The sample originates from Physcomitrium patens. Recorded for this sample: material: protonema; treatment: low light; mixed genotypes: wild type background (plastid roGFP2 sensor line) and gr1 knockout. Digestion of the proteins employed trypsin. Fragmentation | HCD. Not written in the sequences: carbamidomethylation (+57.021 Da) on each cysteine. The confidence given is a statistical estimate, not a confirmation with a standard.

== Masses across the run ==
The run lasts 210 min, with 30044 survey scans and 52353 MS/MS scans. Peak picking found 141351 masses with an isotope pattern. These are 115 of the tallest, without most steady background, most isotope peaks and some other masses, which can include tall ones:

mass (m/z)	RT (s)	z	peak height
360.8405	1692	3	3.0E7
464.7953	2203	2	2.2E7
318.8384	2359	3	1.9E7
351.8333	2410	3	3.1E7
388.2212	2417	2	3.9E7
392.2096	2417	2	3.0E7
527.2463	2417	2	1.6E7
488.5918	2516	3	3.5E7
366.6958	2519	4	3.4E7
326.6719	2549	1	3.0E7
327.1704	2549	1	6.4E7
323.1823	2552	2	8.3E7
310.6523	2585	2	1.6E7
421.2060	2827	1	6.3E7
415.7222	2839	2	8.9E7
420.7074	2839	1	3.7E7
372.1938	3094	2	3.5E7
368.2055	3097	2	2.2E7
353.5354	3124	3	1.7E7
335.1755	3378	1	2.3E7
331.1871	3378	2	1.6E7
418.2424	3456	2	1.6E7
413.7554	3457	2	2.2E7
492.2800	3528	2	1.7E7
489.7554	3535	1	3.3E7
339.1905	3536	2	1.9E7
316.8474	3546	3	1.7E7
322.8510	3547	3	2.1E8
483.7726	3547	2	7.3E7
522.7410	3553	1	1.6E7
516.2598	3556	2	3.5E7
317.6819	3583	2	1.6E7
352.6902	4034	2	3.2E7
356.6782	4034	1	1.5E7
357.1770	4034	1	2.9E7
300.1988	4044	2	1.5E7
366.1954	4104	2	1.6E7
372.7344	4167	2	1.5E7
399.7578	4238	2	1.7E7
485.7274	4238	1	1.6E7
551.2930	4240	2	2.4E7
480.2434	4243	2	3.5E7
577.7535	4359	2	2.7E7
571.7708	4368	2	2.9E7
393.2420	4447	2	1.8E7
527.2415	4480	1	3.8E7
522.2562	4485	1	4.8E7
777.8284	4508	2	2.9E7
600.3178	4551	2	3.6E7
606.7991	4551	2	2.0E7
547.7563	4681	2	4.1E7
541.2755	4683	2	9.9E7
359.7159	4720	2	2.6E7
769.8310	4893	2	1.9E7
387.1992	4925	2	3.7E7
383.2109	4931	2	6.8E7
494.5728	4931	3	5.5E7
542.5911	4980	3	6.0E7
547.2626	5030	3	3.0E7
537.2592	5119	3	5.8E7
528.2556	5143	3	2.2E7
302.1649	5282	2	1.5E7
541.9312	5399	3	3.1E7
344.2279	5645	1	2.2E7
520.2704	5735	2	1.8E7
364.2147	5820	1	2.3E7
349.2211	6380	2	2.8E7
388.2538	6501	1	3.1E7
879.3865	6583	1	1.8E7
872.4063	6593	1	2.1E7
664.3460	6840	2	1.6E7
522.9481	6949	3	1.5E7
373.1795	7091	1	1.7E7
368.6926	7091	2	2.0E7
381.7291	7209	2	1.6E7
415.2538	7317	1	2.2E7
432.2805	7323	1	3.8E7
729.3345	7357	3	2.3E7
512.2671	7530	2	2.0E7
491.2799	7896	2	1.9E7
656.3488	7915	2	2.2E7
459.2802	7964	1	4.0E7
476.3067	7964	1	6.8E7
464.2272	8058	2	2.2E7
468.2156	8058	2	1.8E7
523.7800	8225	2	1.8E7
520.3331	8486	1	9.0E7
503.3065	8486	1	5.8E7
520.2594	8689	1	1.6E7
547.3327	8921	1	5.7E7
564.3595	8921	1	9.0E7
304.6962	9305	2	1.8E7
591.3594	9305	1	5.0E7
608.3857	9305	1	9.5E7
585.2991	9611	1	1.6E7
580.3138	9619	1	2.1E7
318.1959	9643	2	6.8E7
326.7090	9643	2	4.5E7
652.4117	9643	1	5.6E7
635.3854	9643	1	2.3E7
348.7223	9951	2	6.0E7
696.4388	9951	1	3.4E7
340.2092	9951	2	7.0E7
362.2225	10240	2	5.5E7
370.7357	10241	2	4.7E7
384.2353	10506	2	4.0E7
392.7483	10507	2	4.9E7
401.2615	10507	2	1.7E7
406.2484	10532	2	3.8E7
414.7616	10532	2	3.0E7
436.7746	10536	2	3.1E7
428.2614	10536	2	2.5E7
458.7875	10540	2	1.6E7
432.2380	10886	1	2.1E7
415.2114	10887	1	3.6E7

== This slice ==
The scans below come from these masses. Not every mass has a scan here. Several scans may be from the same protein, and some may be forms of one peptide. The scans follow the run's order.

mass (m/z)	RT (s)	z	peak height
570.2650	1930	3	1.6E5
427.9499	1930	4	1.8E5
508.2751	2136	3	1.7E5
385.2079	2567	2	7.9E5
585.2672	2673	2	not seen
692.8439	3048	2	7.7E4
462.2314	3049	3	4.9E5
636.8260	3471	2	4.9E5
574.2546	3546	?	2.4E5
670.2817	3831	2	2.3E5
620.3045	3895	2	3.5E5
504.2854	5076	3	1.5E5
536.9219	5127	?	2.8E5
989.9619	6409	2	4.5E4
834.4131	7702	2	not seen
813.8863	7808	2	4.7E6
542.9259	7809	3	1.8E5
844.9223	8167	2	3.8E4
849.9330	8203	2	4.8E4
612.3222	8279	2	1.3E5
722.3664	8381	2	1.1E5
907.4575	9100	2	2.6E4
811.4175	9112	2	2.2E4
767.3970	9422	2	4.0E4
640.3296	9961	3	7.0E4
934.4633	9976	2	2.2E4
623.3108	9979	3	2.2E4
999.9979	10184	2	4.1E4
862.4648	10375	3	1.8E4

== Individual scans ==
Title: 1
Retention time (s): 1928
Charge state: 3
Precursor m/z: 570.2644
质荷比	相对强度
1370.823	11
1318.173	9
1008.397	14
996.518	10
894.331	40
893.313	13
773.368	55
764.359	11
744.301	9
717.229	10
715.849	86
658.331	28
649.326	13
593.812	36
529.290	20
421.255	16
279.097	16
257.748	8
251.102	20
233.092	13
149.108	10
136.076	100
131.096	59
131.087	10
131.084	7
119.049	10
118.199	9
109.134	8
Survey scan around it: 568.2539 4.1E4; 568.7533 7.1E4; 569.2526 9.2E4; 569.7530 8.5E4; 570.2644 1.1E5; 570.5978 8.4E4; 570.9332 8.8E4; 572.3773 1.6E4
Annotated peaks:
136.076	imm(Y)
715.849	y12++
773.368	y13++
593.812	y10++
658.331	y11++
529.290	y9++
251.102	a2+
279.097	b2+
421.255	y7++
649.326	y11-H2O++
764.359	y13-H2O++
Possible sequences:
1. YDDEESESRPTKPR, 90%
Source protein: Uncharacterized protein (LOC112276829, A0A2K1IGC6)

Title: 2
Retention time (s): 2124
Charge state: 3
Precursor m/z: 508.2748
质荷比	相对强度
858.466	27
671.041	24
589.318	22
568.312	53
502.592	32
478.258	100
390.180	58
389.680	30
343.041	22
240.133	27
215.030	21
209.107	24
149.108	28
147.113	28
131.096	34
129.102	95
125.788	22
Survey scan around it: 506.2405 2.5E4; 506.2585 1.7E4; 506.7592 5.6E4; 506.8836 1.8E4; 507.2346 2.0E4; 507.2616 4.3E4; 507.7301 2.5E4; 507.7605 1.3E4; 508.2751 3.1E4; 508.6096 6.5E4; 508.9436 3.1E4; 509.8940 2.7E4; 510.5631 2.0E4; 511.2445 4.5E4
Annotated peaks:
478.258	y8++
129.102	y1-H2O+
568.312	b6+
502.592	parent-NH3+++
147.113	y1+
858.466	y7+
240.133	b2-H2O+
589.318	y11-NH3++
Possible sequences:
1. KEAAPAPPVKEEEK, 60%
2. none of these, 40%
Source protein: dihydrolipoyllysine-residue succinyltransferase (LOC112282336, A9T2C3), if the peptide is right

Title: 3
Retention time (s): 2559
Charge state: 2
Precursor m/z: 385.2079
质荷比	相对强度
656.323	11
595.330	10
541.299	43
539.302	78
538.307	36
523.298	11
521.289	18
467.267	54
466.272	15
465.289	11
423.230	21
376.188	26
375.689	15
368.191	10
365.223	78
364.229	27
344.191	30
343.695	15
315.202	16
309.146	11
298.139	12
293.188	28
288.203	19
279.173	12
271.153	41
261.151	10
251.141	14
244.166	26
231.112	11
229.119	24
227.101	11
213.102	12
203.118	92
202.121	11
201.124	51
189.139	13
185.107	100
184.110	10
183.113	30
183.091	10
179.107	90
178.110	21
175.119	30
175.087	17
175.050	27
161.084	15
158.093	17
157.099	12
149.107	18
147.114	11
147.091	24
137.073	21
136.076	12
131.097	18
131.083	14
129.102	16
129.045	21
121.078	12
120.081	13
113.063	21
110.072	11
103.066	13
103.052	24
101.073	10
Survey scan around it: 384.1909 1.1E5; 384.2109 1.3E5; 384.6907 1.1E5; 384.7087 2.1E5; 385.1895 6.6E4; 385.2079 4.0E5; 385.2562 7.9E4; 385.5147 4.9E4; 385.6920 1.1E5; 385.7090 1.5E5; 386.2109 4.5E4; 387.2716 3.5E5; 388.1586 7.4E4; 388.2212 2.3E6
Annotated peaks:
201.124	a2+
541.299	y5+
271.153	y5++
244.166	y2+
229.119	b2+
315.202	y3+
129.102	y1-H2O+
147.114	y1+
656.323	y6+
Possible sequences:
1. LDPEAPK, 95%
Source protein: Uncharacterized protein (LOC112290514, A0A2K1JMS4)

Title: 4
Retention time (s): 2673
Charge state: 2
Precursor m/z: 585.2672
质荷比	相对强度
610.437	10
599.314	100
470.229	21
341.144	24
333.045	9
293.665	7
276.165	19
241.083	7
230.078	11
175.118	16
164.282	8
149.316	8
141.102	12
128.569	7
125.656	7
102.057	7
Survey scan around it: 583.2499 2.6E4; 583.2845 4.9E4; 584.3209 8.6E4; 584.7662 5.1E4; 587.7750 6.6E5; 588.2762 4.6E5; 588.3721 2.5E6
Annotated peaks:
599.314	y5+
341.144	int. PAGD
470.229	y9++
276.165	y2+
175.118	y1+
230.078	b2+
Possible sequences:
1. DNPAGDPPETR isolated at M+1, 80%
2. none of these, 20%
Source protein: Uncharacterized protein (LOC112290514, A0A2K1JMS4), if the peptide is right

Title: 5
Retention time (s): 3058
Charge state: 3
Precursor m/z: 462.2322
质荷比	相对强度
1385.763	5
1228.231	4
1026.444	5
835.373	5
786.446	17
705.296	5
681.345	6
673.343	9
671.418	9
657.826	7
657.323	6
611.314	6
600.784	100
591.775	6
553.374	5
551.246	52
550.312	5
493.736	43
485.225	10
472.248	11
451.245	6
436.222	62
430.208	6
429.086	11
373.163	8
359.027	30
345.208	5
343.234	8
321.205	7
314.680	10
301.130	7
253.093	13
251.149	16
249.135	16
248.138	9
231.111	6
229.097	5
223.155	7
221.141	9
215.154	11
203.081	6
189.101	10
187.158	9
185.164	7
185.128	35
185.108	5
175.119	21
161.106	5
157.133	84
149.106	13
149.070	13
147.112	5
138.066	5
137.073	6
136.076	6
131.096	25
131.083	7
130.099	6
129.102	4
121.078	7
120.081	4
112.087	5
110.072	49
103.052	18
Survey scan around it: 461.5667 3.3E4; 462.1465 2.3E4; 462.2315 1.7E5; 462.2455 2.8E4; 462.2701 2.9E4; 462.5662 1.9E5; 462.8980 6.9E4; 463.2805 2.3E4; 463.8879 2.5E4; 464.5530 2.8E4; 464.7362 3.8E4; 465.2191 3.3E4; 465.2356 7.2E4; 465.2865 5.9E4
Annotated peaks:
600.784	y11++
157.133	a2+
436.222	y8++
551.246	y10++
493.736	y9++
185.128	b2+
175.119	y1+
472.248	y4+
314.680	y5++
485.225	y9-NH3++
657.826	y12++ isotope
591.775	y11-H2O++
657.323	y12++
112.087	imm(R-NH3)
Possible sequences:
1. ALVDDGGERPAER, 99%
Source protein: Uncharacterized protein (PHYPA_013027, A0A2K1K439)

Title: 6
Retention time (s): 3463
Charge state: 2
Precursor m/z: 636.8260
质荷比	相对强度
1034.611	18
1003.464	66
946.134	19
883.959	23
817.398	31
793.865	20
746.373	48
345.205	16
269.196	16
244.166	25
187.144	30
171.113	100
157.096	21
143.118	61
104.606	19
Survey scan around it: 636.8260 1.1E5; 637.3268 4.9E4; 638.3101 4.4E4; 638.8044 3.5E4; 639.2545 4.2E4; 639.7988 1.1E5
Annotated peaks:
171.113	b2+
1003.464	y11+
143.118	a2+
746.373	y8+
817.398	y9+
244.166	y2+
157.096	int. VG
Possible sequences:
1. VAVGEAGATSDAPK, 90%
Source protein: dihydrolipoyllysine-residue succinyltransferase (LOC112282336, A9T2C3)

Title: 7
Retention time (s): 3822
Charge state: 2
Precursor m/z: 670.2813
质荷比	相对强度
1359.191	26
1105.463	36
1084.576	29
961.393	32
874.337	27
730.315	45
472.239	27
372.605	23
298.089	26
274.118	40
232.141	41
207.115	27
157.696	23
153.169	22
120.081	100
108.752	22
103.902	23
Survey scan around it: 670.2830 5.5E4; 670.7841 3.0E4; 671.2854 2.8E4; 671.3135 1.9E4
Annotated peaks:
120.081	imm(F)
730.315	y6+
232.141	y2+
274.118	b3-H2O+
1105.463	y11+
961.393	y9+
207.115	a2+
Possible sequences:
1. FSGSGSSGYYDGR, 90%
Source protein: Ribulose bisphosphate carboxylase small subunit, chloroplastic (LOC112290816, A0A2K1JM50)

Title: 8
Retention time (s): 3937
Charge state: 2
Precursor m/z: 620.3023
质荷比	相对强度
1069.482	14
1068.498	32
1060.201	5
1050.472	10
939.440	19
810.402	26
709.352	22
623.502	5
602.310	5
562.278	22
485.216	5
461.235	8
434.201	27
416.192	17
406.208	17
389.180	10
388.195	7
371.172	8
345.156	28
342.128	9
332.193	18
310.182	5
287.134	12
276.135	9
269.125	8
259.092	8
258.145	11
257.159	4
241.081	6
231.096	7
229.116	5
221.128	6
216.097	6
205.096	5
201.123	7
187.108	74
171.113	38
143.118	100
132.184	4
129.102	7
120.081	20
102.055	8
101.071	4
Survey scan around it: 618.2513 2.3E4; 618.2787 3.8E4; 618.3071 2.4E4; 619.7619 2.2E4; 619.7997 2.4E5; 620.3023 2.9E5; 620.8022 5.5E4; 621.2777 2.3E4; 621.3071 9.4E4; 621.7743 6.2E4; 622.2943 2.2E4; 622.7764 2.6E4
Annotated peaks:
143.118	a2+
171.113	b2+
810.402	y7+
562.278	y5+
709.352	y6+
120.081	imm(F)
939.440	y8+
332.193	y3+
258.145	y2-NH3+
1050.472	y9-H2O+
259.092	int. EE
102.055	imm(E)
461.235	y4+
129.102	y1-H2O+
201.123	int. VE-CO
231.096	int. ET
241.081	int. EE-H2O
229.116	int. VE
101.071	imm(Q)
257.159	y2-H2O+
Possible sequences:
1. AVEETFTEGQK isolated at M+1, 99%
Source protein: Uncharacterized protein (LOC112290514, A0A2K1JMS4)

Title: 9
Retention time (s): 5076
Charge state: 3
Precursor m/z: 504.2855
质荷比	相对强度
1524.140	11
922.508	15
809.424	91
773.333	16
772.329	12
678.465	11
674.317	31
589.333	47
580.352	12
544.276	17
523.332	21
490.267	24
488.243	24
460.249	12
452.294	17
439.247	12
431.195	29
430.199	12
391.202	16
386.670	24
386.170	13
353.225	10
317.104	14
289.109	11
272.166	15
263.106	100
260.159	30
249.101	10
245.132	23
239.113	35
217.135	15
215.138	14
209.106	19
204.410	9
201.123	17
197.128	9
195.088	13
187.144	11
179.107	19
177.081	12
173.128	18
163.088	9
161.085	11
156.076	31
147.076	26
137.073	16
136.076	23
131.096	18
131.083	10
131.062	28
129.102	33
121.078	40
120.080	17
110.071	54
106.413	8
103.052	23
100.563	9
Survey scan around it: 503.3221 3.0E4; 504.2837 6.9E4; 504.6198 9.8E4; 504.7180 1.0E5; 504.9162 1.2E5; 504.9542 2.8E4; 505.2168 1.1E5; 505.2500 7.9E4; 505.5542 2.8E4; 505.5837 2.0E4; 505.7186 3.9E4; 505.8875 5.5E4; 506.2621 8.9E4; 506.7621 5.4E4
Annotated peaks:
263.106	y2+
809.424	b8+
589.333	y5+
490.267	y4+
523.332	b5+
452.294	b4+
391.202	y3+
922.508	b9+
580.352	b6+
353.225	b3+
Possible sequences:
1. RPVVAGNDIVVKPM[Oxidation], 99%
Source protein: dihydrolipoyllysine-residue succinyltransferase (LOC112282336, A9T2C3)

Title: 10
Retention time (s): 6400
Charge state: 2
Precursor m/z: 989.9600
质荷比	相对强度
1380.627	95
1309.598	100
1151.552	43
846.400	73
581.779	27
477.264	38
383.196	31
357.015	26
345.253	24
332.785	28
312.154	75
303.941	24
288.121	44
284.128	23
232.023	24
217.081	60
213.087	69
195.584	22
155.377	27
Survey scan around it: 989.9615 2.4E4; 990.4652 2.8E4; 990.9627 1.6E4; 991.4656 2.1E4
Annotated peaks:
1309.598	y13+
1380.627	y14+
312.154	int. PDV
846.400	y17++
213.087	int. PD
217.081	b2+
288.121	b3+
1151.552	y11+
477.264	y5+
Possible sequences:
1. SEAPDVAGTEELSSESGSVK, 90%
Source protein: Uncharacterized protein (LOC112290514, A0A2K1JMS4)

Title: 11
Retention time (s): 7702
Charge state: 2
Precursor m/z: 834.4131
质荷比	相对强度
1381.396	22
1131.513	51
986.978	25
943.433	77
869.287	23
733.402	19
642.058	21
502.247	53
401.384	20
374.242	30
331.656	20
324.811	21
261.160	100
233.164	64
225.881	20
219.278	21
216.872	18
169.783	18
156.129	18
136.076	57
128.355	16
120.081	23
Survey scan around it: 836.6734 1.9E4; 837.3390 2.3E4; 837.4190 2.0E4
Annotated peaks:
261.160	b2+
943.433	y9+
233.164	a2+
136.076	imm(Y)
502.247	y4+
1131.513	y11+
374.242	b3+
120.081	imm(F)
Possible sequences:
1. LFLYSTPTGGEPEEK, 90%
Source protein: Pullulanase (LOC112290645, A0A2K1JMC4)

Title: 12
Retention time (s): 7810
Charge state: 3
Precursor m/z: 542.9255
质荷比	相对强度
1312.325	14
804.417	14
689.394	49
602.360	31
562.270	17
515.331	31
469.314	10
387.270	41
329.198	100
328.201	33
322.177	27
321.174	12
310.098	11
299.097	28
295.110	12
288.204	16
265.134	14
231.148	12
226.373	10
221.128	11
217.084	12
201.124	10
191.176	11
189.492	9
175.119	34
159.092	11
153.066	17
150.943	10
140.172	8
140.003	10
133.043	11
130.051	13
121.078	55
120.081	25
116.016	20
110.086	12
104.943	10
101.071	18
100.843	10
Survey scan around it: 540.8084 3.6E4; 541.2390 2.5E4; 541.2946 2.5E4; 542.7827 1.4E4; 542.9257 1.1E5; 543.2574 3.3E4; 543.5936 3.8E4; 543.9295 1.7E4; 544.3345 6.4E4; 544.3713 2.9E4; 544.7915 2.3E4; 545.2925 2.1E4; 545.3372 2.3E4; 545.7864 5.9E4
Annotated peaks:
689.394	y6+
387.270	y3+
175.119	y1+
602.360	y5+
515.331	y4+
120.081	imm(F)
101.071	imm(Q)
562.270	b5+
288.204	y2+
804.417	y7+
133.043	imm(C(cam))
Possible sequences:
1. LPM[Oxidation]FGCTDSSQVLR, 99%
Source protein: Ribulose bisphosphate carboxylase small subunit, chloroplastic (LOC112290816, A0A2K1JM50)

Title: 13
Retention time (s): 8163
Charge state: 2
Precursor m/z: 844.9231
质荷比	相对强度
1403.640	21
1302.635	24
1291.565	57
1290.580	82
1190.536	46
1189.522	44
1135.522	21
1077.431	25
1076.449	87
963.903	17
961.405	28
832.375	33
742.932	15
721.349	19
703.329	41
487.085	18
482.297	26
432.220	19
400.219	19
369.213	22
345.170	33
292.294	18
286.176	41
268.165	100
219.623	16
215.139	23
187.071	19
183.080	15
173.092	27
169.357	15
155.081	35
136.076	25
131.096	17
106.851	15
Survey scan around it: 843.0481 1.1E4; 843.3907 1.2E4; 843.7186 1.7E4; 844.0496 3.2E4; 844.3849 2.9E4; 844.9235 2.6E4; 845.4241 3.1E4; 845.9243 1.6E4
Annotated peaks:
268.165	b3-H2O+
1076.449	y10+
1290.580	y12+
1189.522	y11+
703.329	y7+
286.176	b3+
155.081	b2-H2O+
832.375	y8+
961.405	y9+
173.092	b2+
482.297	b5-H2O+
215.139	int. TL
1403.640	y13+
432.220	y4+
187.071	int. EG
Possible sequences:
1. ATLLTLDEEGDVAGER, 99%
Source protein: P-type Cu(+) transporter (LOC112288304, A0A2K1L6M2)

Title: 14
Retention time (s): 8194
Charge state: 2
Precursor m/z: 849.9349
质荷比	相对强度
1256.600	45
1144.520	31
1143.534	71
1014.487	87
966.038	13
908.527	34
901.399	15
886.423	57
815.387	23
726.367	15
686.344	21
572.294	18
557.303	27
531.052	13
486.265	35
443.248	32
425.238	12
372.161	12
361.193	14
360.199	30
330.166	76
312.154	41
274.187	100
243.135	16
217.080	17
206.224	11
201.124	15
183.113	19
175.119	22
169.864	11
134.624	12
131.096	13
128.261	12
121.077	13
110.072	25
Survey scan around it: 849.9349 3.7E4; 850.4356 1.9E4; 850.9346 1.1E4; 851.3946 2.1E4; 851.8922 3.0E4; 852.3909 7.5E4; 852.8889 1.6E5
Annotated peaks:
274.187	y2+
1014.487	y10+
330.166	b3+
1143.534	y11+
886.423	y8+
1256.600	y12+
312.154	b3-H2O+
486.265	y4+
443.248	b4+
557.303	y5+
815.387	y7+
175.119	y1+
686.344	y6+
183.113	b2-H2O+
217.080	int. SE
243.135	int. EL
201.124	b2+
425.238	b4-H2O+
Possible sequences:
1. ISELLEGAAEEAPDVR, 99%
Source protein: Uncharacterized protein (LOC112287128, A9RRT3)

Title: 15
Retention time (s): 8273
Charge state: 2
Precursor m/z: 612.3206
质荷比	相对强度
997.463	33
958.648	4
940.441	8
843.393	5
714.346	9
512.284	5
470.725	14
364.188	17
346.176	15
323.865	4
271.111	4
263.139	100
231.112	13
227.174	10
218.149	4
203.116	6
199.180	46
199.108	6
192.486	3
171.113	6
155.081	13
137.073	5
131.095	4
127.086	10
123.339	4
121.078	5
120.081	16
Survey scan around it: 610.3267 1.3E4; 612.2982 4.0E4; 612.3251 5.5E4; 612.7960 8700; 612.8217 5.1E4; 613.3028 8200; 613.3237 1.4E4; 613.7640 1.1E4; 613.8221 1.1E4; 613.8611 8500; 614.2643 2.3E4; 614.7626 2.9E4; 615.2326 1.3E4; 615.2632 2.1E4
Annotated peaks:
199.180	a2+
997.463	y9+
120.081	imm(F)
470.725	y8++
155.081	int. GP
127.086	int. GP-CO
227.174	b2+
714.346	y6+
940.441	y8+
171.113	int. IG
512.284	y4+
843.393	y7+
218.149	y2+
Possible sequences:
1. IIGPESDFFAK, 99%
Source protein: T-complex protein 1 subunit alpha (LOC112288163, A9S0G1)

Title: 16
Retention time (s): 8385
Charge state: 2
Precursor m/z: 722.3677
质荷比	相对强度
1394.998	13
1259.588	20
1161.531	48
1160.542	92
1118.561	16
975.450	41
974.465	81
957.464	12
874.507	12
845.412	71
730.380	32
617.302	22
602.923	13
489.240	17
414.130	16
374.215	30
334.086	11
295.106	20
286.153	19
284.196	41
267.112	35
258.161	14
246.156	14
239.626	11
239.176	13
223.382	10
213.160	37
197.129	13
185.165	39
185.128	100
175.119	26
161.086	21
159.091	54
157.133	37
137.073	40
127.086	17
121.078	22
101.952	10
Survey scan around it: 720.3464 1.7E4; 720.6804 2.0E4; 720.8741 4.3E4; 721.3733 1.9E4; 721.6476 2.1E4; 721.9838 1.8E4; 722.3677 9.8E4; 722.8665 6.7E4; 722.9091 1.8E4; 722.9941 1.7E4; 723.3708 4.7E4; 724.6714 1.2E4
Annotated peaks:
185.128	b2+
1160.542	y9+
974.465	y8+
845.412	y7+
159.091	imm(W)
284.196	b3+
157.133	a2+
730.380	y6+
374.215	y3+
175.119	y1+
617.302	y5+
1259.588	y10+
286.153	int. VW
489.240	y4+
246.156	y2+
258.161	int. VW-CO
Possible sequences:
1. LAVWEDLQDQAR, 99%
Source protein: Uncharacterized protein (LOC112290514, A0A2K1JMS4)

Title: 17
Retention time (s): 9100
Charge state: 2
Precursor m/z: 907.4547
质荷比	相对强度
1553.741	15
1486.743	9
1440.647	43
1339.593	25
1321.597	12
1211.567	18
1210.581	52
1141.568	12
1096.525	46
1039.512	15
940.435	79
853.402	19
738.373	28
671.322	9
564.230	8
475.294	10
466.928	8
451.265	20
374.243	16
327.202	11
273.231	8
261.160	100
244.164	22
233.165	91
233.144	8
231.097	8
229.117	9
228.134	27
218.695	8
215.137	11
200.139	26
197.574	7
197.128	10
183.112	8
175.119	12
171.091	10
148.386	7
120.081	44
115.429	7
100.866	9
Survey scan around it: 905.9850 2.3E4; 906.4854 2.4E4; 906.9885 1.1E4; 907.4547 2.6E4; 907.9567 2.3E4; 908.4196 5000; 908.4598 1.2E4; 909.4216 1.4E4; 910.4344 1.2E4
Annotated peaks:
261.160	b2+
233.165	a2+
940.435	y8+
1210.581	y11+
1096.525	y10+
120.081	imm(F)
1440.647	y13+
738.373	y6+
1339.593	y12+
451.265	y3+
853.402	y7+
374.243	b3+
1553.741	y14+
1039.512	y9+
1321.597	y12-H2O+
175.119	y1+
215.137	int. IT
197.128	int. IT-H2O
475.294	b4+
231.097	int. TE
Possible sequences:
1. FIITENGVSDATDYIR, 99%
Source protein: Uncharacterized protein (LOC112290514, A0A2K1JMS4)

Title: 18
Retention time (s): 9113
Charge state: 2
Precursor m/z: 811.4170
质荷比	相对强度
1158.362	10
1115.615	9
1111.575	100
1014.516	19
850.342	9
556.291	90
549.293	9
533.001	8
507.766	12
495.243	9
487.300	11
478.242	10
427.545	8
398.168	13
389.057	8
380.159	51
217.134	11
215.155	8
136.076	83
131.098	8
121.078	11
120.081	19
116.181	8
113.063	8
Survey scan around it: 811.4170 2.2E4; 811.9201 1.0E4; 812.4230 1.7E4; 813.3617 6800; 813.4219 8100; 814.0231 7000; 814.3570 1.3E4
Annotated peaks:
1111.575	y10+
556.291	y10++
136.076	imm(Y)
380.159	b3-H2O+
1014.516	y9+
120.081	imm(F)
398.168	b3+
507.766	y9++
487.300	y4+
Possible sequences:
1. FSYLPPLSDDQIAR, 90%
Source protein: Ribulose bisphosphate carboxylase small subunit, chloroplastic (LOC112290816, A0A2K1JM50)

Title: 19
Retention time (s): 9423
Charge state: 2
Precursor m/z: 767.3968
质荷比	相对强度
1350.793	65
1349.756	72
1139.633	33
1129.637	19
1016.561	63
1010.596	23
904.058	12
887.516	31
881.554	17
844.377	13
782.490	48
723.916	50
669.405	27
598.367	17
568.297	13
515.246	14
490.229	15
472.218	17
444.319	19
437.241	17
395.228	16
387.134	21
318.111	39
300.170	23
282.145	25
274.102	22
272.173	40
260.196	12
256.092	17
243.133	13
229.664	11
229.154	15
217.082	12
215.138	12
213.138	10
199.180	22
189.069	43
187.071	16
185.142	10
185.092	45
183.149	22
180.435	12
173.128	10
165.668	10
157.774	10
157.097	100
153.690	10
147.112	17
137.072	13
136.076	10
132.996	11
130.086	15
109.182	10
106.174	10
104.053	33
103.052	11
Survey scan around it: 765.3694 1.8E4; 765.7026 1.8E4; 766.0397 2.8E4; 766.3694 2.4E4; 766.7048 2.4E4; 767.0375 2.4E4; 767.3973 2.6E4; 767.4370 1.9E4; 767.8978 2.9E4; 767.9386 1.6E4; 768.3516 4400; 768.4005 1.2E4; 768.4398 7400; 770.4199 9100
Annotated peaks:
1016.561	y10+
189.069	b2+
318.111	b3+
104.053	imm(M)
887.516	y9+
274.102	int. GES
387.134	b4-H2O+
444.319	y4+
1129.637	y11+
256.092	int. GES-H2O
147.112	y1+
130.086	y1-NH3+
260.196	y2+
Possible sequences:
1. MGESIEDGSLAAILK, 99%
Source protein: dihydrolipoyllysine-residue succinyltransferase (LOC112282336, A9T2C3)

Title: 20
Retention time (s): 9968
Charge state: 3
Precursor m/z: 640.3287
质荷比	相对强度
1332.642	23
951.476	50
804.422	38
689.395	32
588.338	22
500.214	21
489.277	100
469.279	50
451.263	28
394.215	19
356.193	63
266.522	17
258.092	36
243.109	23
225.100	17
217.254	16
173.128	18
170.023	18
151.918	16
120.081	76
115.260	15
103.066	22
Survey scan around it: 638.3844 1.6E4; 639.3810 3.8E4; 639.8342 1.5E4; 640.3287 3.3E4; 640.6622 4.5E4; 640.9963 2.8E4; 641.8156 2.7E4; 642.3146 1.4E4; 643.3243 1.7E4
Annotated peaks:
489.277	y5+
120.081	imm(F)
356.193	b3+
469.279	b4+
951.476	y9+
804.422	y8+
258.092	int. PC
689.395	y7+
451.263	b4-H2O+
243.109	b2+
588.338	y6+
500.214	int. PCIE
225.100	b2-H2O+
Possible sequences:
1. QNLIPCIEFDTVGAVSR, 99%
Source protein: Ribulose bisphosphate carboxylase small subunit, chloroplastic (LOC112290816, A0A2K1JM50)

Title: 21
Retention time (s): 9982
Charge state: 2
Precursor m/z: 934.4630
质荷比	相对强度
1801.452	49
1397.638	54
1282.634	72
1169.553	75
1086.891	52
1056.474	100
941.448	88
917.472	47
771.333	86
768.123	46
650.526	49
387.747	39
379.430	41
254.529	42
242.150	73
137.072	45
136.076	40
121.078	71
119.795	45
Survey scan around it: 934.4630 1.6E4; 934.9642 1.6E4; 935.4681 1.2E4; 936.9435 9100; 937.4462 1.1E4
Annotated peaks:
1056.474	y10+
941.448	y9+
771.333	y7+
1169.553	y11+
242.150	b3+
1282.634	y12+
1397.638	y13+
136.076	imm(Y)
Possible sequences:
1. LAGAASDLLDGLSMYGGEK, 90%
Source protein: Uncharacterized protein (LOC112276829, A0A2K1IGC6)

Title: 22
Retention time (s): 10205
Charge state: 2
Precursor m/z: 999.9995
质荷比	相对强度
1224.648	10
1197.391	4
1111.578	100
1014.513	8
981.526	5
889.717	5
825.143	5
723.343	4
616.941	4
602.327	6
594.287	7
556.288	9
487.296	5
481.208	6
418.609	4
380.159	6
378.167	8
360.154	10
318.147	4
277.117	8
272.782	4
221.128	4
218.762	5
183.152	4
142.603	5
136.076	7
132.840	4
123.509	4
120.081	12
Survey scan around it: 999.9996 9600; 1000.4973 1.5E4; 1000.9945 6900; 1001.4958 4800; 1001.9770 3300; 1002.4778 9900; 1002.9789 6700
Against scan 18, the neutral mass is about 377.16 Da heavier. Shared peaks include scan 18's y4+, y9+, y10+ and y10++.
Annotated peaks:
1111.578	y10+
120.081	imm(F)
1224.648	y11+
360.154	b3-H2O+
556.288	y10++
277.117	b2+
1014.513	y9+
378.167	b3+
136.076	imm(Y)
602.327	y5+
487.296	y4+
Possible sequences:
1. FETFSYLPPLSDDQIAR, 90%
Source protein: Ribulose bisphosphate carboxylase small subunit, chloroplastic (LOC112290816, A0A2K1JM50)

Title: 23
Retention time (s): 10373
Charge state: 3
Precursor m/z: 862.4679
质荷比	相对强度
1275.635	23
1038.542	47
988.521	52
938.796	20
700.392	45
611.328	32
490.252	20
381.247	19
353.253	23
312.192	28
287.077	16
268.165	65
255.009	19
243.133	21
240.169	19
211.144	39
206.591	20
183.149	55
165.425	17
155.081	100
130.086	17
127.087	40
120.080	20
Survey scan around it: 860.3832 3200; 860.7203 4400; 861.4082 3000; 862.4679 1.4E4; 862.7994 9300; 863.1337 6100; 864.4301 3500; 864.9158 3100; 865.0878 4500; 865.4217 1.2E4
Annotated peaks:
155.081	b2+
268.165	b3+
183.149	int. PL-CO
1038.542	y19++
700.392	y6+
127.087	a2+
211.144	int. PL
611.328	b6+
312.192	int. TPI
353.253	a4+
243.133	int. LE
490.252	y4+
381.247	b4+
240.169	a3+
130.086	y1-NH3+
Possible sequences:
1. GPLLETPIVSEEGLEALHPIDLDK, 90%
Source protein: Uroporphyrinogen decarboxylase (LOC112295649, A0A2K1J1D0)

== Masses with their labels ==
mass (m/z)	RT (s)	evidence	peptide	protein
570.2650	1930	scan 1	YDDEESESRPTKPR	Uncharacterized protein (A0A2K1IGC6)
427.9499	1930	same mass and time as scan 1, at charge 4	YDDEESESRPTKPR	Uncharacterized protein (A0A2K1IGC6)
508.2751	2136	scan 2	KEAAPAPPVKEEEK (uncertain)	dihydrolipoyllysine-residue succinyltransferase (A9T2C3), if the peptide is right
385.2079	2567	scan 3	LDPEAPK	Uncharacterized protein (A0A2K1JMS4)
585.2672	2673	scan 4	DNPAGDPPETR isolated at M+1 (uncertain)	Uncharacterized protein (A0A2K1JMS4), if the peptide is right
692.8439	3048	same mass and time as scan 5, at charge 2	ALVDDGGERPAER	Uncharacterized protein (A0A2K1K439)
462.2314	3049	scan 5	ALVDDGGERPAER	Uncharacterized protein (A0A2K1K439)
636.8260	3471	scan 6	VAVGEAGATSDAPK	dihydrolipoyllysine-residue succinyltransferase (A9T2C3)
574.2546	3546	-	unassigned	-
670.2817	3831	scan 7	FSGSGSSGYYDGR	Ribulose bisphosphate carboxylase small subunit, chloroplastic (A0A2K1JM50)
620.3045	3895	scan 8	AVEETFTEGQK isolated at M+1	Uncharacterized protein (A0A2K1JMS4)
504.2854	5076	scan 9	RPVVAGNDIVVKPM[Oxidation]	dihydrolipoyllysine-residue succinyltransferase (A9T2C3)
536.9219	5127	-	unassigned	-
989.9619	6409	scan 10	SEAPDVAGTEELSSESGSVK	Uncharacterized protein (A0A2K1JMS4)
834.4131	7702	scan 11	LFLYSTPTGGEPEEK	Pullulanase (A0A2K1JMC4)
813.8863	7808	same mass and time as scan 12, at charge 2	LPM[Oxidation]FGCTDSSQVLR	Ribulose bisphosphate carboxylase small subunit, chloroplastic (A0A2K1JM50)
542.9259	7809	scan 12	LPM[Oxidation]FGCTDSSQVLR	Ribulose bisphosphate carboxylase small subunit, chloroplastic (A0A2K1JM50)
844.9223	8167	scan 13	ATLLTLDEEGDVAGER	P-type Cu(+) transporter (A0A2K1L6M2)
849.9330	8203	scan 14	ISELLEGAAEEAPDVR	Uncharacterized protein (A9RRT3)
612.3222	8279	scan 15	IIGPESDFFAK	T-complex protein 1 subunit alpha (A9S0G1)
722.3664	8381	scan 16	LAVWEDLQDQAR	Uncharacterized protein (A0A2K1JMS4)
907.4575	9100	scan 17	FIITENGVSDATDYIR	Uncharacterized protein (A0A2K1JMS4)
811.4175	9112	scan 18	FSYLPPLSDDQIAR	Ribulose bisphosphate carboxylase small subunit, chloroplastic (A0A2K1JM50)
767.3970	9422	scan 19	MGESIEDGSLAAILK	dihydrolipoyllysine-residue succinyltransferase (A9T2C3)
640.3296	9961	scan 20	QNLIPCIEFDTVGAVSR	Ribulose bisphosphate carboxylase small subunit, chloroplastic (A0A2K1JM50)
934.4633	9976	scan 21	LAGAASDLLDGLSMYGGEK	Uncharacterized protein (A0A2K1IGC6)
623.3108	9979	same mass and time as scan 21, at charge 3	LAGAASDLLDGLSMYGGEK	Uncharacterized protein (A0A2K1IGC6)
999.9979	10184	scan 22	FETFSYLPPLSDDQIAR	Ribulose bisphosphate carboxylase small subunit, chloroplastic (A0A2K1JM50)
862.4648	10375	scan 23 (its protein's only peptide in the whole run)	GPLLETPIVSEEGLEALHPIDLDK	Uroporphyrinogen decarboxylase (A0A2K1J1D0) (rests on one peptide)

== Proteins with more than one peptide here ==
- Scans 1 and 21: 2 peptides of Uncharacterized protein (LOC112276829, A0A2K1IGC6). These scans cover residues 109-127 and 183-196 of its 340 residues.
- Scans 3, 8, 10, 16 and 17: 5 peptides of Uncharacterized protein (LOC112290514, A0A2K1JMS4). These scans cover residues 136-155, 193-203, 218-224, 563-578 and 658-669 of its 750 residues. Scan 4 may belong here too.
- Scans 6, 9 and 19: 3 peptides of dihydrolipoyllysine-residue succinyltransferase (LOC112282336, A9T2C3). These scans cover residues 91-105, 157-170 and 413-426 of its 464 residues. Scan 2 may belong here too.
- Scans 7, 12, 18, 20 and 22: 5 peptides of Ribulose bisphosphate carboxylase small subunit, chloroplastic (LOC112290816, A0A2K1JM50). These scans cover residues 154-170, 178-194, 197-209 and 216-229 of its 265 residues.